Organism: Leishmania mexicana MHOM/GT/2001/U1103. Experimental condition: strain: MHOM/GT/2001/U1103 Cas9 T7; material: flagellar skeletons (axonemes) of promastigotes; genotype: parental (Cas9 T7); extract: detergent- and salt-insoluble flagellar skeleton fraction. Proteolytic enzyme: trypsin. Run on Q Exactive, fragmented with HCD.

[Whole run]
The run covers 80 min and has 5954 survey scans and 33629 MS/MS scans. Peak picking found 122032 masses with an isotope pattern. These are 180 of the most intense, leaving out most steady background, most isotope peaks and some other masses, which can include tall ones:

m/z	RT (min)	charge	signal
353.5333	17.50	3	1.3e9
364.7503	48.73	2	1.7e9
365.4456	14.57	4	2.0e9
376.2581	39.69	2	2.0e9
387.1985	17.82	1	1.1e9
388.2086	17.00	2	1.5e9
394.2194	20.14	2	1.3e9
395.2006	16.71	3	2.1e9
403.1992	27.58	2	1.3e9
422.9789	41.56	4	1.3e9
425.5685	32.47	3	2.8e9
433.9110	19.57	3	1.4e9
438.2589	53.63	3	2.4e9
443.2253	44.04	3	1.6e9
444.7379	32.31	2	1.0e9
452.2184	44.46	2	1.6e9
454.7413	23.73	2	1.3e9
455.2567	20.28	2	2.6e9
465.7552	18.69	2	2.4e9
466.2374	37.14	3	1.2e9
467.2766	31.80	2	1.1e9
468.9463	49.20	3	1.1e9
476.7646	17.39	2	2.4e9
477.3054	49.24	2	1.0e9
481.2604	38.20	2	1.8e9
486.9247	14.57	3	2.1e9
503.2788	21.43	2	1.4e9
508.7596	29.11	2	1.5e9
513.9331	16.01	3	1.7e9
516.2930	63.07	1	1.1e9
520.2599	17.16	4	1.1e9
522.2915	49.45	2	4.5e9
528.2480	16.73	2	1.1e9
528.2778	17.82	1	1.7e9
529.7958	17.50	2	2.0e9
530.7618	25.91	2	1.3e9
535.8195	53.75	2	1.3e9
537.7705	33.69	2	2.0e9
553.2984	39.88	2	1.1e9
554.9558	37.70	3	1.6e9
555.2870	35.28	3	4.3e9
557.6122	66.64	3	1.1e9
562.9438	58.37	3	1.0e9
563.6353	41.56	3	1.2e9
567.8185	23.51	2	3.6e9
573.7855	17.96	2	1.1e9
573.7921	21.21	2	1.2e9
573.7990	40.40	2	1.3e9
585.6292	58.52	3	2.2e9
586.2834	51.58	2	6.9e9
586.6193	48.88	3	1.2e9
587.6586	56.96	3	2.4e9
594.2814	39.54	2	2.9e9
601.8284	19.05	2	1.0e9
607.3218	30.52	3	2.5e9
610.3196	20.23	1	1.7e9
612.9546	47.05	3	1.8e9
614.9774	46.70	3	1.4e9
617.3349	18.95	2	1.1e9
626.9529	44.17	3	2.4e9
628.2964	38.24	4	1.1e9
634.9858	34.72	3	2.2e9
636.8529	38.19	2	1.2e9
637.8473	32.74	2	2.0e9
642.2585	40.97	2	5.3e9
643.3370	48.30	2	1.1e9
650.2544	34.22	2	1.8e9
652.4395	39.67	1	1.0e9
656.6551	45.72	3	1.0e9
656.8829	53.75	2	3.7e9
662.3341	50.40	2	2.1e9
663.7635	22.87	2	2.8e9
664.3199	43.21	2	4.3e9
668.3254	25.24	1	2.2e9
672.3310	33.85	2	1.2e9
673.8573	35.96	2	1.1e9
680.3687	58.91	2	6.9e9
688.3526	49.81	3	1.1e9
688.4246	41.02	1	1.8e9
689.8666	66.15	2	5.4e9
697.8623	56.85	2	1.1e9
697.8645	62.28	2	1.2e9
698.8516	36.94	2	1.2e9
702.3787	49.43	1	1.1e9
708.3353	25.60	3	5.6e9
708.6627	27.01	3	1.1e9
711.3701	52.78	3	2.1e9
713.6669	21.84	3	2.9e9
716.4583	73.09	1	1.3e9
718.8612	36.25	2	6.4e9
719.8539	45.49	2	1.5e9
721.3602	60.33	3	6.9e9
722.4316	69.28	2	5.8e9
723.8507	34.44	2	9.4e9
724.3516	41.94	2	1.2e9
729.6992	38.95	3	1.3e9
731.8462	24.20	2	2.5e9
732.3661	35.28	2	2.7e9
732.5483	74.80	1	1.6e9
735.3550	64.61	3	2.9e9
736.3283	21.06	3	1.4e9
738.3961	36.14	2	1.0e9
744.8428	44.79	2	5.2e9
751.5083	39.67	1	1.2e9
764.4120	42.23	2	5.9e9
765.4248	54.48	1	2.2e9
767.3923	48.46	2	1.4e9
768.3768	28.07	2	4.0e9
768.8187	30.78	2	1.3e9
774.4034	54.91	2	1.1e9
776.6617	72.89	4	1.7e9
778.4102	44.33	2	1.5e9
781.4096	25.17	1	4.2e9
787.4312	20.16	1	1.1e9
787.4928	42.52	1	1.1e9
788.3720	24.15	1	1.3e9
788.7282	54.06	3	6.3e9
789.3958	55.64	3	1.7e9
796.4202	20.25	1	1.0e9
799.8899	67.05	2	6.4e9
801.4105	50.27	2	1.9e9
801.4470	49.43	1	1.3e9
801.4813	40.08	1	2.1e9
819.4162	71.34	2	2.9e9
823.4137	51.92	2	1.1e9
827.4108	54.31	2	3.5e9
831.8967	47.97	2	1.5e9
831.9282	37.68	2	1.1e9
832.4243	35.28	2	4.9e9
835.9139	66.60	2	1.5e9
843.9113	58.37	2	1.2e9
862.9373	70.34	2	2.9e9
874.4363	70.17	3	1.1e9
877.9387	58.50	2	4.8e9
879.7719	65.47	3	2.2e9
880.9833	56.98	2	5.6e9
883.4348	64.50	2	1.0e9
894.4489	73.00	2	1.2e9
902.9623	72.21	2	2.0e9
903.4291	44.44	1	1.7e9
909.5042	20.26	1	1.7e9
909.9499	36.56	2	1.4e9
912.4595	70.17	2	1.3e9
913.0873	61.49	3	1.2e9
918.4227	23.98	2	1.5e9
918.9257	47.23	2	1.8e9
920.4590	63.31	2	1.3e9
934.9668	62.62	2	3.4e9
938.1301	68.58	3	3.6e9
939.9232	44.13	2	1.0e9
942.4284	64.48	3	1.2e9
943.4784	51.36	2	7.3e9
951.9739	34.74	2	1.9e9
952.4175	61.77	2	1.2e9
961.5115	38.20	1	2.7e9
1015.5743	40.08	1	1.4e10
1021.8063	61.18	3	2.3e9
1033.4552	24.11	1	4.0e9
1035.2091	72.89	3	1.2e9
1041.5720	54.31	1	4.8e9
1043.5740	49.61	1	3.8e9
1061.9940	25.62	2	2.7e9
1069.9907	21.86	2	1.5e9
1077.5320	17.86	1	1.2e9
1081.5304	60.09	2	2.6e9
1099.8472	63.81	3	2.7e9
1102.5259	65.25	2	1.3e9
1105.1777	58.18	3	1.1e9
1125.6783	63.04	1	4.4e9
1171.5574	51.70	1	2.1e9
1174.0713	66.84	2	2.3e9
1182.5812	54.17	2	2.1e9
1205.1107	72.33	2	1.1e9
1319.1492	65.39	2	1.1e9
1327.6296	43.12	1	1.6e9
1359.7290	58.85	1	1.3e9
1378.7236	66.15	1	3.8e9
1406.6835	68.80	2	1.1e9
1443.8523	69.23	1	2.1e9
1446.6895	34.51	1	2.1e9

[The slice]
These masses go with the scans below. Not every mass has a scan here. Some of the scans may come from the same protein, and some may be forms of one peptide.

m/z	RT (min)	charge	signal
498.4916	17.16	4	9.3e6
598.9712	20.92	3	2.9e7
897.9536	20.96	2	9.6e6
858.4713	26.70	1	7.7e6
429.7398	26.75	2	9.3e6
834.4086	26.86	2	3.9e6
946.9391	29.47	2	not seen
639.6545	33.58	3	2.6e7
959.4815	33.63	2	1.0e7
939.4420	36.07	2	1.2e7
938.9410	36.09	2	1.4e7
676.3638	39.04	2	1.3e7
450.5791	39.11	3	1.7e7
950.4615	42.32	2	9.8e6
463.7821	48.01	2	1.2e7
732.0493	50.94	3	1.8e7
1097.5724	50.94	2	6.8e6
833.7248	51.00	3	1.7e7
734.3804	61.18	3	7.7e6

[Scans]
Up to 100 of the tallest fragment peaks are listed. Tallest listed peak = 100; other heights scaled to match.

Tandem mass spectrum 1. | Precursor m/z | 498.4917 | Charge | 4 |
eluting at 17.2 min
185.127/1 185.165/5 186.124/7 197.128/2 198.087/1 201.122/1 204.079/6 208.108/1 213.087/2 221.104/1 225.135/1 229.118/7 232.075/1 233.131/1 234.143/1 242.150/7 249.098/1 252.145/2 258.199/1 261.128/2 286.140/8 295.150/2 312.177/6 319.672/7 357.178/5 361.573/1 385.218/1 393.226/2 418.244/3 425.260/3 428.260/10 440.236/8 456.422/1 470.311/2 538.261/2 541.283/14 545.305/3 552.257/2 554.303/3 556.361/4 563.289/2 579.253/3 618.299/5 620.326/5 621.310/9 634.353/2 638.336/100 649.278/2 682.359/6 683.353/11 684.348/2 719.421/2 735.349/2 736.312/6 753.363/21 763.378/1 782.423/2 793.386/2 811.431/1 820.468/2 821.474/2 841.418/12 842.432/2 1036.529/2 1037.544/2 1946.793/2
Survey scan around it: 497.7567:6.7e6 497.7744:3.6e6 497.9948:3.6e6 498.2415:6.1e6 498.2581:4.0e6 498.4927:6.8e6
Candidate peptides: no peptide assigned

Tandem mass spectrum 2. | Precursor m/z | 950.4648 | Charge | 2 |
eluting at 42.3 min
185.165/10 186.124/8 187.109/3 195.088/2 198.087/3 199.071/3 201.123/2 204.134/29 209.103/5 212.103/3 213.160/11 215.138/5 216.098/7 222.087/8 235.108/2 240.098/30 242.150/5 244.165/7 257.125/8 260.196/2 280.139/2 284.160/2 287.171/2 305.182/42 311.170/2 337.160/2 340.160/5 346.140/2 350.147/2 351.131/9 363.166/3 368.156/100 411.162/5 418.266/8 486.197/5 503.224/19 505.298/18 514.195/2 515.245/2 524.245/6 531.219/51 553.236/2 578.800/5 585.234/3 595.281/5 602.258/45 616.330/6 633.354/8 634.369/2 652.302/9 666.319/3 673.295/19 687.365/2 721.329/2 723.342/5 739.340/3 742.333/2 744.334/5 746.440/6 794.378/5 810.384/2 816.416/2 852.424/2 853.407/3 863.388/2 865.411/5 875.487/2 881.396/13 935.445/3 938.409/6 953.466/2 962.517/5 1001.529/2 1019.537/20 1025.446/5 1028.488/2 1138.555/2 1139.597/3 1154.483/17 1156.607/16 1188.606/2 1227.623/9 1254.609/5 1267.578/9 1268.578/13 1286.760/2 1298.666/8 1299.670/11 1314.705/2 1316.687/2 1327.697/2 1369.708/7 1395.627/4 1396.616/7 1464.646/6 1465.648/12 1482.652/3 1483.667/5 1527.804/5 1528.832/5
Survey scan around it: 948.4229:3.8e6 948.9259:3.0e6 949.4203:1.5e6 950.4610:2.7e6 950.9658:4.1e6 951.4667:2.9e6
Candidate peptides:
* (pyro)-QQQYAAAHGSELQSLTGK (99%)
Source protein: AAA+ ATPase domain-containing protein (LMXM_13_1520, E9APH6)
Annotated peaks:
  186.124 y2-H2O
  187.109 y2-NH3
  195.088 int HG
  198.087 int QS-H2O
  201.123 int SL
  204.134 y2
  209.103 int AH
  212.103 a2
  215.138 int LT
  216.098 int QS
  222.087 b2-H2O
  235.108 int YA
  240.098 b2
  242.150 int LQ
  257.125 int QQ
  280.139 int AAH
  287.171 y3-H2O
  305.182 y3
  337.160 int AAHG
  340.160 a3
  350.147 b3-H2O
  351.131 b3-NH3
  363.166 int QYA
  368.156 b3
  411.162 int HGSE
  418.266 y4
  503.224 a4
  505.298 y5
  514.195 b4-NH3
  531.219 b4
  578.800 y11^2
  585.234 b5-NH3
  602.258 b5
  616.330 y6-NH3
  633.354 y6
  673.295 b6
  744.334 b7
  746.440 y7
  863.388 b8-H2O
  875.487 y8
  881.396 b8
  938.409 b9
  962.517 y9
  1001.529 y10-H2O
  1019.537 y10
  1025.446 b10
  1154.483 b11
  1156.607 y11
  1227.623 y12
  1267.578 b12
  1268.578 b12 isotope
  1298.666 y13
  1299.670 y13 isotope
  1369.708 y14
  1395.627 b13
  1464.646 b14-H2O
  1465.648 b14-NH3
  1482.652 b14
  1483.667 b14 isotope

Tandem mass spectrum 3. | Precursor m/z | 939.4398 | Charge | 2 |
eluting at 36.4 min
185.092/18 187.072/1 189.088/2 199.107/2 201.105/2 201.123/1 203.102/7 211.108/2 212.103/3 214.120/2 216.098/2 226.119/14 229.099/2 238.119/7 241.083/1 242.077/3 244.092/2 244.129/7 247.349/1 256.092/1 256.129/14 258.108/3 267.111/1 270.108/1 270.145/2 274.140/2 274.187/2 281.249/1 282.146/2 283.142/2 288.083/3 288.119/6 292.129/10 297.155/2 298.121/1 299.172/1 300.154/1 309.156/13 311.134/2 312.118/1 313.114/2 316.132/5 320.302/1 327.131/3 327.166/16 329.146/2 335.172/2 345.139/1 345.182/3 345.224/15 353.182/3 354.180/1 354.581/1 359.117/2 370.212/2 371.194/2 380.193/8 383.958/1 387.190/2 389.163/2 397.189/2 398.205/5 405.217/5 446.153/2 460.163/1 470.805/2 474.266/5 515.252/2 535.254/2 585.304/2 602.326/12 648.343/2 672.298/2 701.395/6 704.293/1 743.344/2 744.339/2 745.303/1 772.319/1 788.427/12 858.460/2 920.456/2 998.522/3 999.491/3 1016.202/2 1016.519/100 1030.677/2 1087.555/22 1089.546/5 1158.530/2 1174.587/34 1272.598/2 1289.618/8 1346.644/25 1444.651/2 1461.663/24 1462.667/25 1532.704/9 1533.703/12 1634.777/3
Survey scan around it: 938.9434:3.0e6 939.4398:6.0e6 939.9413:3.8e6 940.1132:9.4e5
Candidate peptides:
* AATTADGDSAPMSVQEAVR at M+1 (99%)
Source protein: AAA+ ATPase domain-containing protein (LMXM_13_1520, E9APH6)
Annotated peaks:
  185.092 int TT-H2O
  187.072 int AD
  201.105 int PM-CO
  203.102 int TT
  226.119 b3-H2O
  229.099 int PM
  238.119 int SAP-H2O
  244.092 int ADG
  244.129 b3
  256.129 int SAP
  258.108 int QE
  270.108 int TAD-H2O
  274.140 int ATT
  274.187 y2
  282.146 int EAV-H2O
  288.083 int DGD
  288.119 int TAD
  298.121 int PMS-H2O
  300.154 int EAV
  311.134 int QEA-H2O
  316.132 int PMS
  327.166 b4-H2O
  329.146 int QEA
  345.139 int TADG
  345.224 y3
  359.117 int ADGD
  398.205 b5-H2O
  474.266 y4
  585.304 y5-NH3
  602.326 y5
  672.298 int PMSVQE
  701.395 y6
  788.427 y7
  999.491 y9-NH3
  1016.519 y9
  1087.555 y10
  1174.587 y11
  1272.598 y12-NH3
  1289.618 y12
  1346.644 y13
  1461.663 y14
  1462.667 y14 isotope
  1532.704 y15
  1533.703 y15 isotope

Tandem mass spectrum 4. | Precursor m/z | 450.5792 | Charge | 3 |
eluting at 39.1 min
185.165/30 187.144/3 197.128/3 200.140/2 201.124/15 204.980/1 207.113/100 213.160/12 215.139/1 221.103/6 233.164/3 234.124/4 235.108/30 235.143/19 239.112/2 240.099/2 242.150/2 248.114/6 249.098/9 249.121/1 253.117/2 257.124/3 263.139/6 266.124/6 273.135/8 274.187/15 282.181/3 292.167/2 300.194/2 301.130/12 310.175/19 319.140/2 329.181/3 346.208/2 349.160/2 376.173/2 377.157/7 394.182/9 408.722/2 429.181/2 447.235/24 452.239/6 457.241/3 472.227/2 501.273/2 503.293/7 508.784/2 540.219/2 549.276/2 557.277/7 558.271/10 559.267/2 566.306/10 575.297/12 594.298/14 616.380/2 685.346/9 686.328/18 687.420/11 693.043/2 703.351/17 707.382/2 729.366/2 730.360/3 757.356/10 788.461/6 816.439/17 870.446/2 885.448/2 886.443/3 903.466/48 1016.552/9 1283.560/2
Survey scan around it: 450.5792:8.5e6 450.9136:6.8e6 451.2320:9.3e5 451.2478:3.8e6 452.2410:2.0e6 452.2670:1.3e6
Candidate peptides:
* AYVLSLQQHYK (99%)
Source protein: AAA+ ATPase domain-containing protein (LMXM_13_1520, E9APH6)
Annotated peaks:
  185.165 int VL-CO
  201.124 int LS
  207.113 a2
  213.160 int VL
  235.108 b2
  235.143 int YV-CO
  242.150 int LQ
  257.124 int QQ
  263.139 int YV
  266.124 int QH
  273.135 int HY-CO
  282.181 int VLS-H2O
  292.167 y2-H2O
  300.194 int VLS
  301.130 int HY
  310.175 y2
  329.181 int SLQ
  394.182 int QQH
  408.722 y6^2
  447.235 y3
  452.239 y7^2
  457.241 int SLQQ
  508.784 y8^2
  558.271 y4-NH3
  575.297 y4
  686.328 y5-NH3
  703.351 y5
  816.439 y6
  885.448 y7-H2O
  886.443 y7-NH3
  903.466 y7
  1016.552 y8

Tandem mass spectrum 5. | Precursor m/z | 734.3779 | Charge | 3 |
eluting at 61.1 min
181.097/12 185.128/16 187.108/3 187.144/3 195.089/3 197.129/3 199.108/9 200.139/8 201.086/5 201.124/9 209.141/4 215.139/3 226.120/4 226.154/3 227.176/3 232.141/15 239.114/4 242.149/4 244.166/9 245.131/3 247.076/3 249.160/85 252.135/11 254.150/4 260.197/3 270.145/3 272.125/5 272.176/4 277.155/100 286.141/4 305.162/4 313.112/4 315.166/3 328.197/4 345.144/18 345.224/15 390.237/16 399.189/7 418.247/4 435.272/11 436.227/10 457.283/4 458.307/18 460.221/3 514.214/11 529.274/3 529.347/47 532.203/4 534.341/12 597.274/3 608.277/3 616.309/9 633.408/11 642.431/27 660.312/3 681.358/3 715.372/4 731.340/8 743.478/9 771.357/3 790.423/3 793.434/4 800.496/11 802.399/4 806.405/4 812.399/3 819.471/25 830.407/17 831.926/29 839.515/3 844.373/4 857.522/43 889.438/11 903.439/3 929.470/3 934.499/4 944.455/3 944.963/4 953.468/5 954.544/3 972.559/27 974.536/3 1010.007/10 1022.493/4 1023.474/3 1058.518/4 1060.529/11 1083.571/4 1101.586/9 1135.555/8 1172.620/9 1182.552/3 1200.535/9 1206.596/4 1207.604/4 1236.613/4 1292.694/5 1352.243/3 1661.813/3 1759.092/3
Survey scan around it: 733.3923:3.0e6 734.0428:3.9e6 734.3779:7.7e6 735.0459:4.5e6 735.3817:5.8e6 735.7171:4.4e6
Candidate peptides:
* AKDGIMDVPTAEDGGTLALLGR at M+1 (99%)
Source protein: AAA+ ATPase domain-containing protein (LMXM_13_1520, E9APH6)
Annotated peaks:
  200.139 b2
  232.141 y2
  252.135 int PTA-H2O
  270.145 int PTA
  286.141 int DGI
  315.166 b3
  328.197 y3-NH3
  345.224 y3
  399.189 int PTAE
  458.307 y4
  514.214 int PTAED
  529.347 y5
  616.309 b6
  642.431 y6
  731.340 b7
  743.478 y7
  771.357 b16-NH3^2
  800.496 y8
  812.399 b8-H2O
  830.407 b8
  839.515 y9-H2O
  857.522 y9
  934.499 y19-H2O^2
  954.544 y10-H2O
  972.559 y10
  1083.571 y11-H2O
  1101.586 y11
  1172.620 y12

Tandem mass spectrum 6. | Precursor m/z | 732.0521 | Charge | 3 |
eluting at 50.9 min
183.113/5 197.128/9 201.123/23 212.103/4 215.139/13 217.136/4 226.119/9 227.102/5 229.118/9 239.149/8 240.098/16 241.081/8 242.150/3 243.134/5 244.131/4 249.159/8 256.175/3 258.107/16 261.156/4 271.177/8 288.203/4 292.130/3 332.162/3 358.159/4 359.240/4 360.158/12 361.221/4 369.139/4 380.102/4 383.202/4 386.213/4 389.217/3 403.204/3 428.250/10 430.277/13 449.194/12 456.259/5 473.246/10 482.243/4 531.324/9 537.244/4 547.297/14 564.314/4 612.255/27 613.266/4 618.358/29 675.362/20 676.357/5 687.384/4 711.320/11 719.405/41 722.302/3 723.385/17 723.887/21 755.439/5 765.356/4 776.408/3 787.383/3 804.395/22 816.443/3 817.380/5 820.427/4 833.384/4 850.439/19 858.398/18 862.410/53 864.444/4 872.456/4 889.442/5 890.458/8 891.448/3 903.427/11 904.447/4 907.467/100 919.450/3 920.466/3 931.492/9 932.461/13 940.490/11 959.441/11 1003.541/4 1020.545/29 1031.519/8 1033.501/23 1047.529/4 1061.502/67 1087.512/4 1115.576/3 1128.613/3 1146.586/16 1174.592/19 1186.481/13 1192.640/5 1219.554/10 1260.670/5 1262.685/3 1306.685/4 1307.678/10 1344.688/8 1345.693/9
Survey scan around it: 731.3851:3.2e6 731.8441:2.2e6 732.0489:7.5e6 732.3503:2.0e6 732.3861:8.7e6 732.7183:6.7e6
Candidate peptides:
* VRYQQEQELLGMTSTAAIR (99%)
Source protein: AAA+ ATPase domain-containing protein (LMXM_13_1520, E9APH6)
Annotated peaks:
  215.139 int EL-CO
  226.119 int TAA-H2O
  239.149 b2-NH3
  240.098 int QE-H2O
  243.134 int EL
  244.131 int TAA
  256.175 b2
  258.107 int QE
  271.177 y2-NH3
  288.203 y2
  292.130 int YQ
  359.240 y3
  403.204 int LGMT
  430.277 y4
  531.324 y5
  547.297 b4
  618.358 y6
  675.362 b5
  719.405 y7
  776.408 a6
  787.383 b6-NH3
  804.395 b6
  850.439 y8
  889.442 y9-H2O
  907.467 y9
  932.461 b7
  1020.545 y10
  1033.501 a8
  1061.502 b8
  1146.586 a9
  1174.592 b9
  1262.685 y12
  1344.688 b11
  1345.693 b11 isotope

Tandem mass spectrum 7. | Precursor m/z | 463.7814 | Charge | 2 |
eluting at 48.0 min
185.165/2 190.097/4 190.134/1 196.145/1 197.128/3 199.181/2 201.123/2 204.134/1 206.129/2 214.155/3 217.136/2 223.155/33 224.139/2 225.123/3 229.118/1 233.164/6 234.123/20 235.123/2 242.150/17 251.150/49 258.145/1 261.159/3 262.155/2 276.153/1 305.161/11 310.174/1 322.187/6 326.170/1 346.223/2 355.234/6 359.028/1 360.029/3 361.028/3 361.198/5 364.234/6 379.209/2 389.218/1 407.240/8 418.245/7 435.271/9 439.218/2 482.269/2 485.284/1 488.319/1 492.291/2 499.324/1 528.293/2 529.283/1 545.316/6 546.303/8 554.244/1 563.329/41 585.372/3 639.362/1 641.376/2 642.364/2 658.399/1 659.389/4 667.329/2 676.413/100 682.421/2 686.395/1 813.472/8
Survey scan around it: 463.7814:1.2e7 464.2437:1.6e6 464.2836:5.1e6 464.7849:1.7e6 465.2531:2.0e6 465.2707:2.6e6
Candidate peptides:
* IHLQLFR (99%)
Source protein: AAA+ ATPase domain-containing protein (LMXM_13_1520, E9APH6)
Annotated peaks:
  214.155 int LQ-CO
  223.155 a2
  233.164 int LF-CO
  242.150 int LQ
  251.150 b2
  261.159 int LF
  305.161 y2-NH3
  322.187 y2
  346.223 b3-H2O
  355.234 int LQL
  364.234 b3
  379.209 int HLQ
  389.218 int QLF
  407.240 y6^2
  418.245 y3-NH3
  435.271 y3
  492.291 b4
  545.316 y4-H2O
  546.303 y4-NH3
  563.329 y4
  659.389 y5-NH3
  676.413 y5
  813.472 y6

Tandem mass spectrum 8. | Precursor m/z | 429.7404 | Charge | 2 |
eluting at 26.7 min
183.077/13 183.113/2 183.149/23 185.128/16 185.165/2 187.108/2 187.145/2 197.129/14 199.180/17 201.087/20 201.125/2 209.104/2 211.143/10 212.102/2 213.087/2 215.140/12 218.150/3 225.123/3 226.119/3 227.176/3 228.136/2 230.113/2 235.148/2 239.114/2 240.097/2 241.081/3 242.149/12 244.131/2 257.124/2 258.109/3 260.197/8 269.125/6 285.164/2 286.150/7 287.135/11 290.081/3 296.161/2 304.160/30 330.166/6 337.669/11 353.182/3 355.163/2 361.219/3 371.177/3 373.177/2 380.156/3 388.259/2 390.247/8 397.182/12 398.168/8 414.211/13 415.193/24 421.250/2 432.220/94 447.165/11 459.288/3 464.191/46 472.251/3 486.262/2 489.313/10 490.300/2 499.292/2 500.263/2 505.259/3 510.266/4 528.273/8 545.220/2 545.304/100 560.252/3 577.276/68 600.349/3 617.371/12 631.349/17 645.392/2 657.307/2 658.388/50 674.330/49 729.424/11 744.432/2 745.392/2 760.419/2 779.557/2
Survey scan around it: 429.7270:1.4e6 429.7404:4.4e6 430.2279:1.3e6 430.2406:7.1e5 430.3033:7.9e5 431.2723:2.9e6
Candidate peptides:
* EALLQER (90%)
Source protein: AAA+ ATPase domain-containing protein (LMXM_13_1520, E9APH6)
Annotated peaks:
  183.077 b2-H2O
  185.128 int AL
  199.180 int LL-CO
  201.087 b2
  227.176 int LL
  230.113 int QE-CO
  240.097 int QE-H2O
  242.149 int LQ
  258.109 int QE
  286.150 y2-H2O
  287.135 y2-NH3
  296.161 b3-H2O
  304.160 y2
  414.211 y3-H2O
  415.193 y3-NH3
  432.220 y3
  528.273 y4-NH3
  545.304 y4
  658.388 y5
  729.424 y6

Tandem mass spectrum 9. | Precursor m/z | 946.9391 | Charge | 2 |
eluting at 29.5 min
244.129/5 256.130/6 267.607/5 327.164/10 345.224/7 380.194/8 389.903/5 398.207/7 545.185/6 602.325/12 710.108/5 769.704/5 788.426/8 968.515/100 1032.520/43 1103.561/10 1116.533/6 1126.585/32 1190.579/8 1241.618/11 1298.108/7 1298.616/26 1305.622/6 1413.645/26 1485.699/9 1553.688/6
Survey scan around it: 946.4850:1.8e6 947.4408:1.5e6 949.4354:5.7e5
Candidate peptides:
* AATTADGDSAPM(ox)SVQEAVR (90%)
Source protein: AAA+ ATPase domain-containing protein (LMXM_13_1520, E9APH6)
Annotated peaks:
  244.129 b3
  256.130 int SAP
  327.164 b4-H2O
  345.224 y3
  398.207 b5-H2O
  602.325 y5
  788.426 y7
  968.515 y9-CH4SO
  1032.520 y9
  1103.561 y10
  1126.585 y11-CH4SO
  1190.579 y11
  1241.618 y12-CH4SO
  1305.622 y12

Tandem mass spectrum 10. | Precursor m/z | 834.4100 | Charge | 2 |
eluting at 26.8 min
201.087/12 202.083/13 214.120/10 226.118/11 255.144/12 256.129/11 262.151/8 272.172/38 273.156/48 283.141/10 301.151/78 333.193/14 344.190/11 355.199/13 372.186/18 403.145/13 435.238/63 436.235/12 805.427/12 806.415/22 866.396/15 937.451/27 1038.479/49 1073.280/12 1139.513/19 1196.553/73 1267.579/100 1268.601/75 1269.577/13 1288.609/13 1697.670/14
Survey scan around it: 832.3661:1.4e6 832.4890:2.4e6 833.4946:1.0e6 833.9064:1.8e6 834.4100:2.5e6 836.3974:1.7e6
Candidate peptides:
* VSGGVAGTTASTQDYPR at M+1 (99%)
Source protein: AAA+ ATPase domain-containing protein (LMXM_13_1520, E9APH6)
Annotated peaks:
  202.083 int SGG
  214.120 int GGV
  226.118 b3-H2O
  255.144 y2-NH3
  272.172 y2
  273.156 a4
  283.141 b4-H2O
  301.151 b4
  435.238 y3
  866.396 y7
  937.451 y8
  1038.479 y9
  1139.513 y10
  1196.553 y11
  1267.579 y12

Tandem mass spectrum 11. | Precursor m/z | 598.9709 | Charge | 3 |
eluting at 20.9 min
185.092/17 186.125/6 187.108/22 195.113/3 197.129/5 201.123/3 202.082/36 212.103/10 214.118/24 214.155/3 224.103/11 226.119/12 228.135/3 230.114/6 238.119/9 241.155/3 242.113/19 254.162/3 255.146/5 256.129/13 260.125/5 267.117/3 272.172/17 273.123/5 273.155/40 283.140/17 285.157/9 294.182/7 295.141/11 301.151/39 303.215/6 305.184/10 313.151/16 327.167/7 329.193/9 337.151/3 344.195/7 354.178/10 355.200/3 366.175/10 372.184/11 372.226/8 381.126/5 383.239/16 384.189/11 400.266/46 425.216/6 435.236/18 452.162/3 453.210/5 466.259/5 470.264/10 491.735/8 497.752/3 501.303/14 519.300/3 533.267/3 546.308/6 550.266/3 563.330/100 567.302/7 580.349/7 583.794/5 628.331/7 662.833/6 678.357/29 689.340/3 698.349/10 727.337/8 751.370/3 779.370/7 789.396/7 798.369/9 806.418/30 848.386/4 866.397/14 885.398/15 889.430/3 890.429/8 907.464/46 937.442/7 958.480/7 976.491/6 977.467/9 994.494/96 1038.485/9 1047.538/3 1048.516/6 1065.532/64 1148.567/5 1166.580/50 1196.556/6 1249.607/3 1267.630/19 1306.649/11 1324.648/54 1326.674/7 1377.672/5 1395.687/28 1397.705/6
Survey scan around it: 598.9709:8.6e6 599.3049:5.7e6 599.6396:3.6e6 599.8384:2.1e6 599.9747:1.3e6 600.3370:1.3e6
Candidate peptides:
* VSGGVAGTTASTQDYPRK (99%)
Source protein: AAA+ ATPase domain-containing protein (LMXM_13_1520, E9APH6)
Annotated peaks:
  187.108 b2
  202.082 int SGG
  212.103 int TQ-H2O
  214.118 int GGV
  226.119 b3-H2O
  228.135 int GVA
  230.114 int TQ
  242.113 int GTT-H2O
  254.162 int PR
  260.125 int GTT
  273.155 a4
  283.140 b4-H2O
  285.157 int GGVA
  301.151 b4
  303.215 y2
  383.239 y3-NH3
  400.266 y3
  497.752 y8^2
  533.267 y9^2
  546.308 y4-NH3
  563.330 y4
  583.794 y10^2
  662.833 y12^2
  678.357 y5
  689.340 y13-H2O^2
  698.349 y13^2
  789.396 y6-NH3
  806.418 y6
  890.429 y7-NH3
  907.464 y7
  976.491 y8-H2O
  977.467 y8-NH3
  994.494 y8
  1048.516 y9-NH3
  1065.532 y9
  1148.567 y10-H2O
  1166.580 y10
  1249.607 y11-H2O
  1267.630 y11
  1306.649 y12-H2O
  1324.648 y12
  1377.672 y13-H2O
  1395.687 y13

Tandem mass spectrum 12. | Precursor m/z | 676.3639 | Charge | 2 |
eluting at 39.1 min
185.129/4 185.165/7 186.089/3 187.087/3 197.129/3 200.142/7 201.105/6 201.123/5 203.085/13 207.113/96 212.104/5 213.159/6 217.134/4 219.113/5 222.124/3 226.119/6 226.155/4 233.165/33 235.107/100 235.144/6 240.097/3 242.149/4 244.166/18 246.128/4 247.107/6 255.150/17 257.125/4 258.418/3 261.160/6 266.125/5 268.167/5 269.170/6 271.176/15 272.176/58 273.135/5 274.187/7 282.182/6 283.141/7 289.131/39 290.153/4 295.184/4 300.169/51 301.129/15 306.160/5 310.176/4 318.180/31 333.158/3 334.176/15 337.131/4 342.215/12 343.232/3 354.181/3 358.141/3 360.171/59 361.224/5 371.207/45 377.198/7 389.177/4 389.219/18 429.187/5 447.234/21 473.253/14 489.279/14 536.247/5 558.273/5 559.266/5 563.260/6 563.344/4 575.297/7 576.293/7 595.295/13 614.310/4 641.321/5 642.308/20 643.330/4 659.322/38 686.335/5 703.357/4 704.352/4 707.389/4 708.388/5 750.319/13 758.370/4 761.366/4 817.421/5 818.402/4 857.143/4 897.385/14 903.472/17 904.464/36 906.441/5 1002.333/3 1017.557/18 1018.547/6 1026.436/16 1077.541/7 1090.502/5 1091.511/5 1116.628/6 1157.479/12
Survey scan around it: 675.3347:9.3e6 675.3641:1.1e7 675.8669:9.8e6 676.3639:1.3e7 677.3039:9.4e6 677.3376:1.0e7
Candidate peptides:
* AYVLSLQQHYK at M+2 (60%)
* AYVLSLQ(deam)QHYK at M+1 (35%)
Source protein: AAA+ ATPase domain-containing protein (LMXM_13_1520, E9APH6)
Annotated peaks under the best match:
  207.113 a2
  235.107 b2
  310.176 y2
  334.176 b3
  429.187 int QHY
  447.234 y3
  558.273 y4-NH3
  575.297 y4
  703.357 y5
  903.472 y7

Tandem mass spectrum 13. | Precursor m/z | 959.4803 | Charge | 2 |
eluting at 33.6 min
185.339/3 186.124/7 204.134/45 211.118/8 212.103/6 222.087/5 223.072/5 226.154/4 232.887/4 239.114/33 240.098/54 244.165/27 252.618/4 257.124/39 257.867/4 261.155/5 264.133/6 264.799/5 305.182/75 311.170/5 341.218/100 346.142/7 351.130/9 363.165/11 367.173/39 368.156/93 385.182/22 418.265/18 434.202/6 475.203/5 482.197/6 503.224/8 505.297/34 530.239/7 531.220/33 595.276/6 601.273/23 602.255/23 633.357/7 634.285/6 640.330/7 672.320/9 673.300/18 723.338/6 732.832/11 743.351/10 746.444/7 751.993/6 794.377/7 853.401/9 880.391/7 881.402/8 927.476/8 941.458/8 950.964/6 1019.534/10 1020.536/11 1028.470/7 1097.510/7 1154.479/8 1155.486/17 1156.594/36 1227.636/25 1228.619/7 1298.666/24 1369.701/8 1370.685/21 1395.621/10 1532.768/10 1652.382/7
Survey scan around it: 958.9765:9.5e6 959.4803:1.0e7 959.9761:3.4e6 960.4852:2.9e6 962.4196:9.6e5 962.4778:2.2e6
Candidate peptides:
* QQQYAAAHGSELQSLTGK at M+1 (99%)
Source protein: AAA+ ATPase domain-containing protein (LMXM_13_1520, E9APH6)
Annotated peaks:
  186.124 y2-H2O
  204.134 y2
  239.114 b2-H2O
  240.098 b2-NH3
  257.124 b2
  305.182 y3
  363.165 int QYA
  367.173 b3-H2O
  368.156 b3-NH3
  385.182 b3
  418.265 y4
  434.202 int QYAA
  505.297 y5
  530.239 b4-H2O
  531.220 b4-NH3
  601.273 b5-H2O
  602.255 b5-NH3
  633.357 y6
  634.285 b12-NH3^2
  743.351 b7-H2O
  746.444 y7
  1019.534 y10
  1020.536 y10 isotope
  1154.479 b11-NH3
  1155.486 b11-NH3 isotope
  1156.594 y11
  1227.636 y12
  1298.666 y13
  1369.701 y14
  1395.621 b13-NH3
  1532.768 y15

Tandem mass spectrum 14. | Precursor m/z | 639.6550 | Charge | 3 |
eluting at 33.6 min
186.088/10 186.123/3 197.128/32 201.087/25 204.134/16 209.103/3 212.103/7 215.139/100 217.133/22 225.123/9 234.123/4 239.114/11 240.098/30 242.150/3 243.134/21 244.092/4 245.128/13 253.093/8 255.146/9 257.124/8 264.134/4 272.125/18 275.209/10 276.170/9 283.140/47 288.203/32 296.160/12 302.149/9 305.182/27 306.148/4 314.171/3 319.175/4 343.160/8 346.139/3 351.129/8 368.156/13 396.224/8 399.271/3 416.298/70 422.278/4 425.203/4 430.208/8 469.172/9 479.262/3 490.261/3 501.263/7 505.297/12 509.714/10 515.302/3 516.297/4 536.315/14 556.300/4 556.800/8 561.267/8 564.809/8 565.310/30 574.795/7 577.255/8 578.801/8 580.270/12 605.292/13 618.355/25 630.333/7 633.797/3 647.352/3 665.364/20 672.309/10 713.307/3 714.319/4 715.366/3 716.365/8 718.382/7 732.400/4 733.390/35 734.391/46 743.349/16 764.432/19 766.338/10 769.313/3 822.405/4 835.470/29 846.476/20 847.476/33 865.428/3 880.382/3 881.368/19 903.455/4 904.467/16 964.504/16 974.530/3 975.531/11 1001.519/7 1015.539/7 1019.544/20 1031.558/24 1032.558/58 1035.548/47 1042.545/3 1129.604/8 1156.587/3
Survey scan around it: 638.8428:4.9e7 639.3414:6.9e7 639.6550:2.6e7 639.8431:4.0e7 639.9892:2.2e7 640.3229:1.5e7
Compared with scan 2, this peptide measures about 17.03 Da heavier. Recurring here: scan 2's y2, y3, y5, y10, y11 and y11^2. Shifted by that mass: that scan's b2 to 257.124.
Candidate peptides:
* QQQYAAAHGSELQSLTGK (90%)
Source protein: AAA+ ATPase domain-containing protein (LMXM_13_1520, E9APH6)
Annotated peaks:
  186.123 y2-H2O
  204.134 y2
  239.114 b2-H2O
  240.098 b2-NH3
  257.124 b2
  305.182 y3
  368.156 b3-NH3
  501.263 y10-H2O^2
  505.297 y5
  577.255 b11-H2O^2
  578.801 y11^2
  633.797 b12-H2O^2
  672.309 b6-H2O
  743.349 b7-H2O
  822.405 y16-NH3^2
  1001.519 y10-H2O
  1019.544 y10
  1156.587 y11

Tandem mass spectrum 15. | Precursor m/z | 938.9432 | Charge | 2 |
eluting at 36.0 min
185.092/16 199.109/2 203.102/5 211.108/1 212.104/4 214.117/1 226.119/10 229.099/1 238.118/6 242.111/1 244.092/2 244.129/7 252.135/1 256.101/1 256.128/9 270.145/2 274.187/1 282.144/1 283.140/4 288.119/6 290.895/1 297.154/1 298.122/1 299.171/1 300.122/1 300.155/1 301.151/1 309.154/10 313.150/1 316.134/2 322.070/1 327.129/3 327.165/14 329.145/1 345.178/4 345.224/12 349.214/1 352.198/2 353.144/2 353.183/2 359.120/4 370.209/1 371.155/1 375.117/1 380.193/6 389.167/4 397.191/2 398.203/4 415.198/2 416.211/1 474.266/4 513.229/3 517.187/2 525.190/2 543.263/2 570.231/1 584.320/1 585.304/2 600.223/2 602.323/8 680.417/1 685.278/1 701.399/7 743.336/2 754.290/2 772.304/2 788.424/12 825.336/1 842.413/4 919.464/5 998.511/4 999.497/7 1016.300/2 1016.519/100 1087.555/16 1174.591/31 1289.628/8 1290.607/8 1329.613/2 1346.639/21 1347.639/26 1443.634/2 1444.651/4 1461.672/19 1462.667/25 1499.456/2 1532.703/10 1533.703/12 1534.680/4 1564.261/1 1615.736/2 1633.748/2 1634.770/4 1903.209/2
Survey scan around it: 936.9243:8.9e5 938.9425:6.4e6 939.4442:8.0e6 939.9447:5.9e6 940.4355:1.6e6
Compared with scan 9, this peptide measures about 15.99 Da lighter. Recurring here: scan 9's b3, y3, y5 and y7. Shifted by that mass: that scan's y9 to 1016.519, y10 to 1087.555, y11 to 1174.591, y12 to 1289.628.
Candidate peptides:
* AATTADGDSAPMSVQEAVR (99%)
Source protein: AAA+ ATPase domain-containing protein (LMXM_13_1520, E9APH6)
Annotated peaks:
  185.092 int TT-H2O
  203.102 int TT
  226.119 b3-H2O
  229.099 int PM
  238.118 int SAP-H2O
  244.092 int ADG
  244.129 b3
  256.128 int SAP
  274.187 y2
  282.144 int EAV-H2O
  288.119 int TAD
  298.122 int PMS-H2O
  300.155 int EAV
  316.134 int PMS
  327.165 b4-H2O
  329.145 int QEA
  345.178 b4
  345.224 y3
  359.120 int ADGD
  371.155 int DSAP
  375.117 int DGDS
  389.167 int TTAD
  398.203 b5-H2O
  415.198 int PMSV
  416.211 b5
  474.266 y4
  513.229 b6-H2O
  543.263 int PMSVQ
  584.320 y5-H2O
  585.304 y5-NH3
  602.323 y5
  685.278 b8-H2O
  701.399 y6
  772.304 b9-H2O
  788.424 y7
  919.464 y8
  998.511 y9-H2O
  999.497 y9-NH3
  1016.519 y9
  1087.555 y10
  1174.591 y11
  1289.628 y12
  1329.613 y13-NH3
  1346.639 y13
  1347.639 y13 isotope
  1443.634 y14-H2O
  1444.651 y14-NH3
  1461.672 y14
  1462.667 y14 isotope
  1532.703 y15
  1533.703 y15 isotope
  1615.736 y16-H2O
  1633.748 y16

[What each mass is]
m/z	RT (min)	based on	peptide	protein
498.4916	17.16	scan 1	unassigned	-
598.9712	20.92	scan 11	VSGGVAGTTASTQDYPRK	AAA+ ATPase domain-containing protein (E9APH6)
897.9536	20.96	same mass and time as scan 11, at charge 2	VSGGVAGTTASTQDYPRK	AAA+ ATPase domain-containing protein (E9APH6)
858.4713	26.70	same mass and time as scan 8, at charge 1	EALLQER	AAA+ ATPase domain-containing protein (E9APH6)
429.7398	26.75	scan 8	EALLQER	AAA+ ATPase domain-containing protein (E9APH6)
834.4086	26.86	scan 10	VSGGVAGTTASTQDYPR at M+1	AAA+ ATPase domain-containing protein (E9APH6)
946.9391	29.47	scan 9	AATTADGDSAPM(ox)SVQEAVR	AAA+ ATPase domain-containing protein (E9APH6)
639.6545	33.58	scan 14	QQQYAAAHGSELQSLTGK	AAA+ ATPase domain-containing protein (E9APH6)
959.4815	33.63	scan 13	QQQYAAAHGSELQSLTGK at M+1	AAA+ ATPase domain-containing protein (E9APH6)
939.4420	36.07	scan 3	AATTADGDSAPMSVQEAVR at M+1	AAA+ ATPase domain-containing protein (E9APH6)
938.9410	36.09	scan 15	AATTADGDSAPMSVQEAVR	AAA+ ATPase domain-containing protein (E9APH6)
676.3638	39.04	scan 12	AYVLSLQQHYK at M+2 (uncertain)	AAA+ ATPase domain-containing protein (E9APH6)
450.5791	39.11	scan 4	AYVLSLQQHYK	AAA+ ATPase domain-containing protein (E9APH6)
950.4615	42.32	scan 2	(pyro)-QQQYAAAHGSELQSLTGK	AAA+ ATPase domain-containing protein (E9APH6)
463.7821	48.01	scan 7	IHLQLFR	AAA+ ATPase domain-containing protein (E9APH6)
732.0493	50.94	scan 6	VRYQQEQELLGMTSTAAIR	AAA+ ATPase domain-containing protein (E9APH6)
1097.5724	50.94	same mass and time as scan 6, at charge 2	VRYQQEQELLGMTSTAAIR	AAA+ ATPase domain-containing protein (E9APH6)
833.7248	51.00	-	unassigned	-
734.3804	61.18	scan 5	AKDGIMDVPTAEDGGTLALLGR at M+1	AAA+ ATPase domain-containing protein (E9APH6)

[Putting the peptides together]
- Scans 2, 3, 4, 5, 6, 7, 8, 9, 10, 11, 12, 13, 14 and 15: 9 peptides of AAA+ ATPase domain-containing protein (LMXM_13_1520, E9APH6). These scans cover residues 133-150, 189-207, 224-248, 270-288, 354-375 and 412-429 of its 945 residues.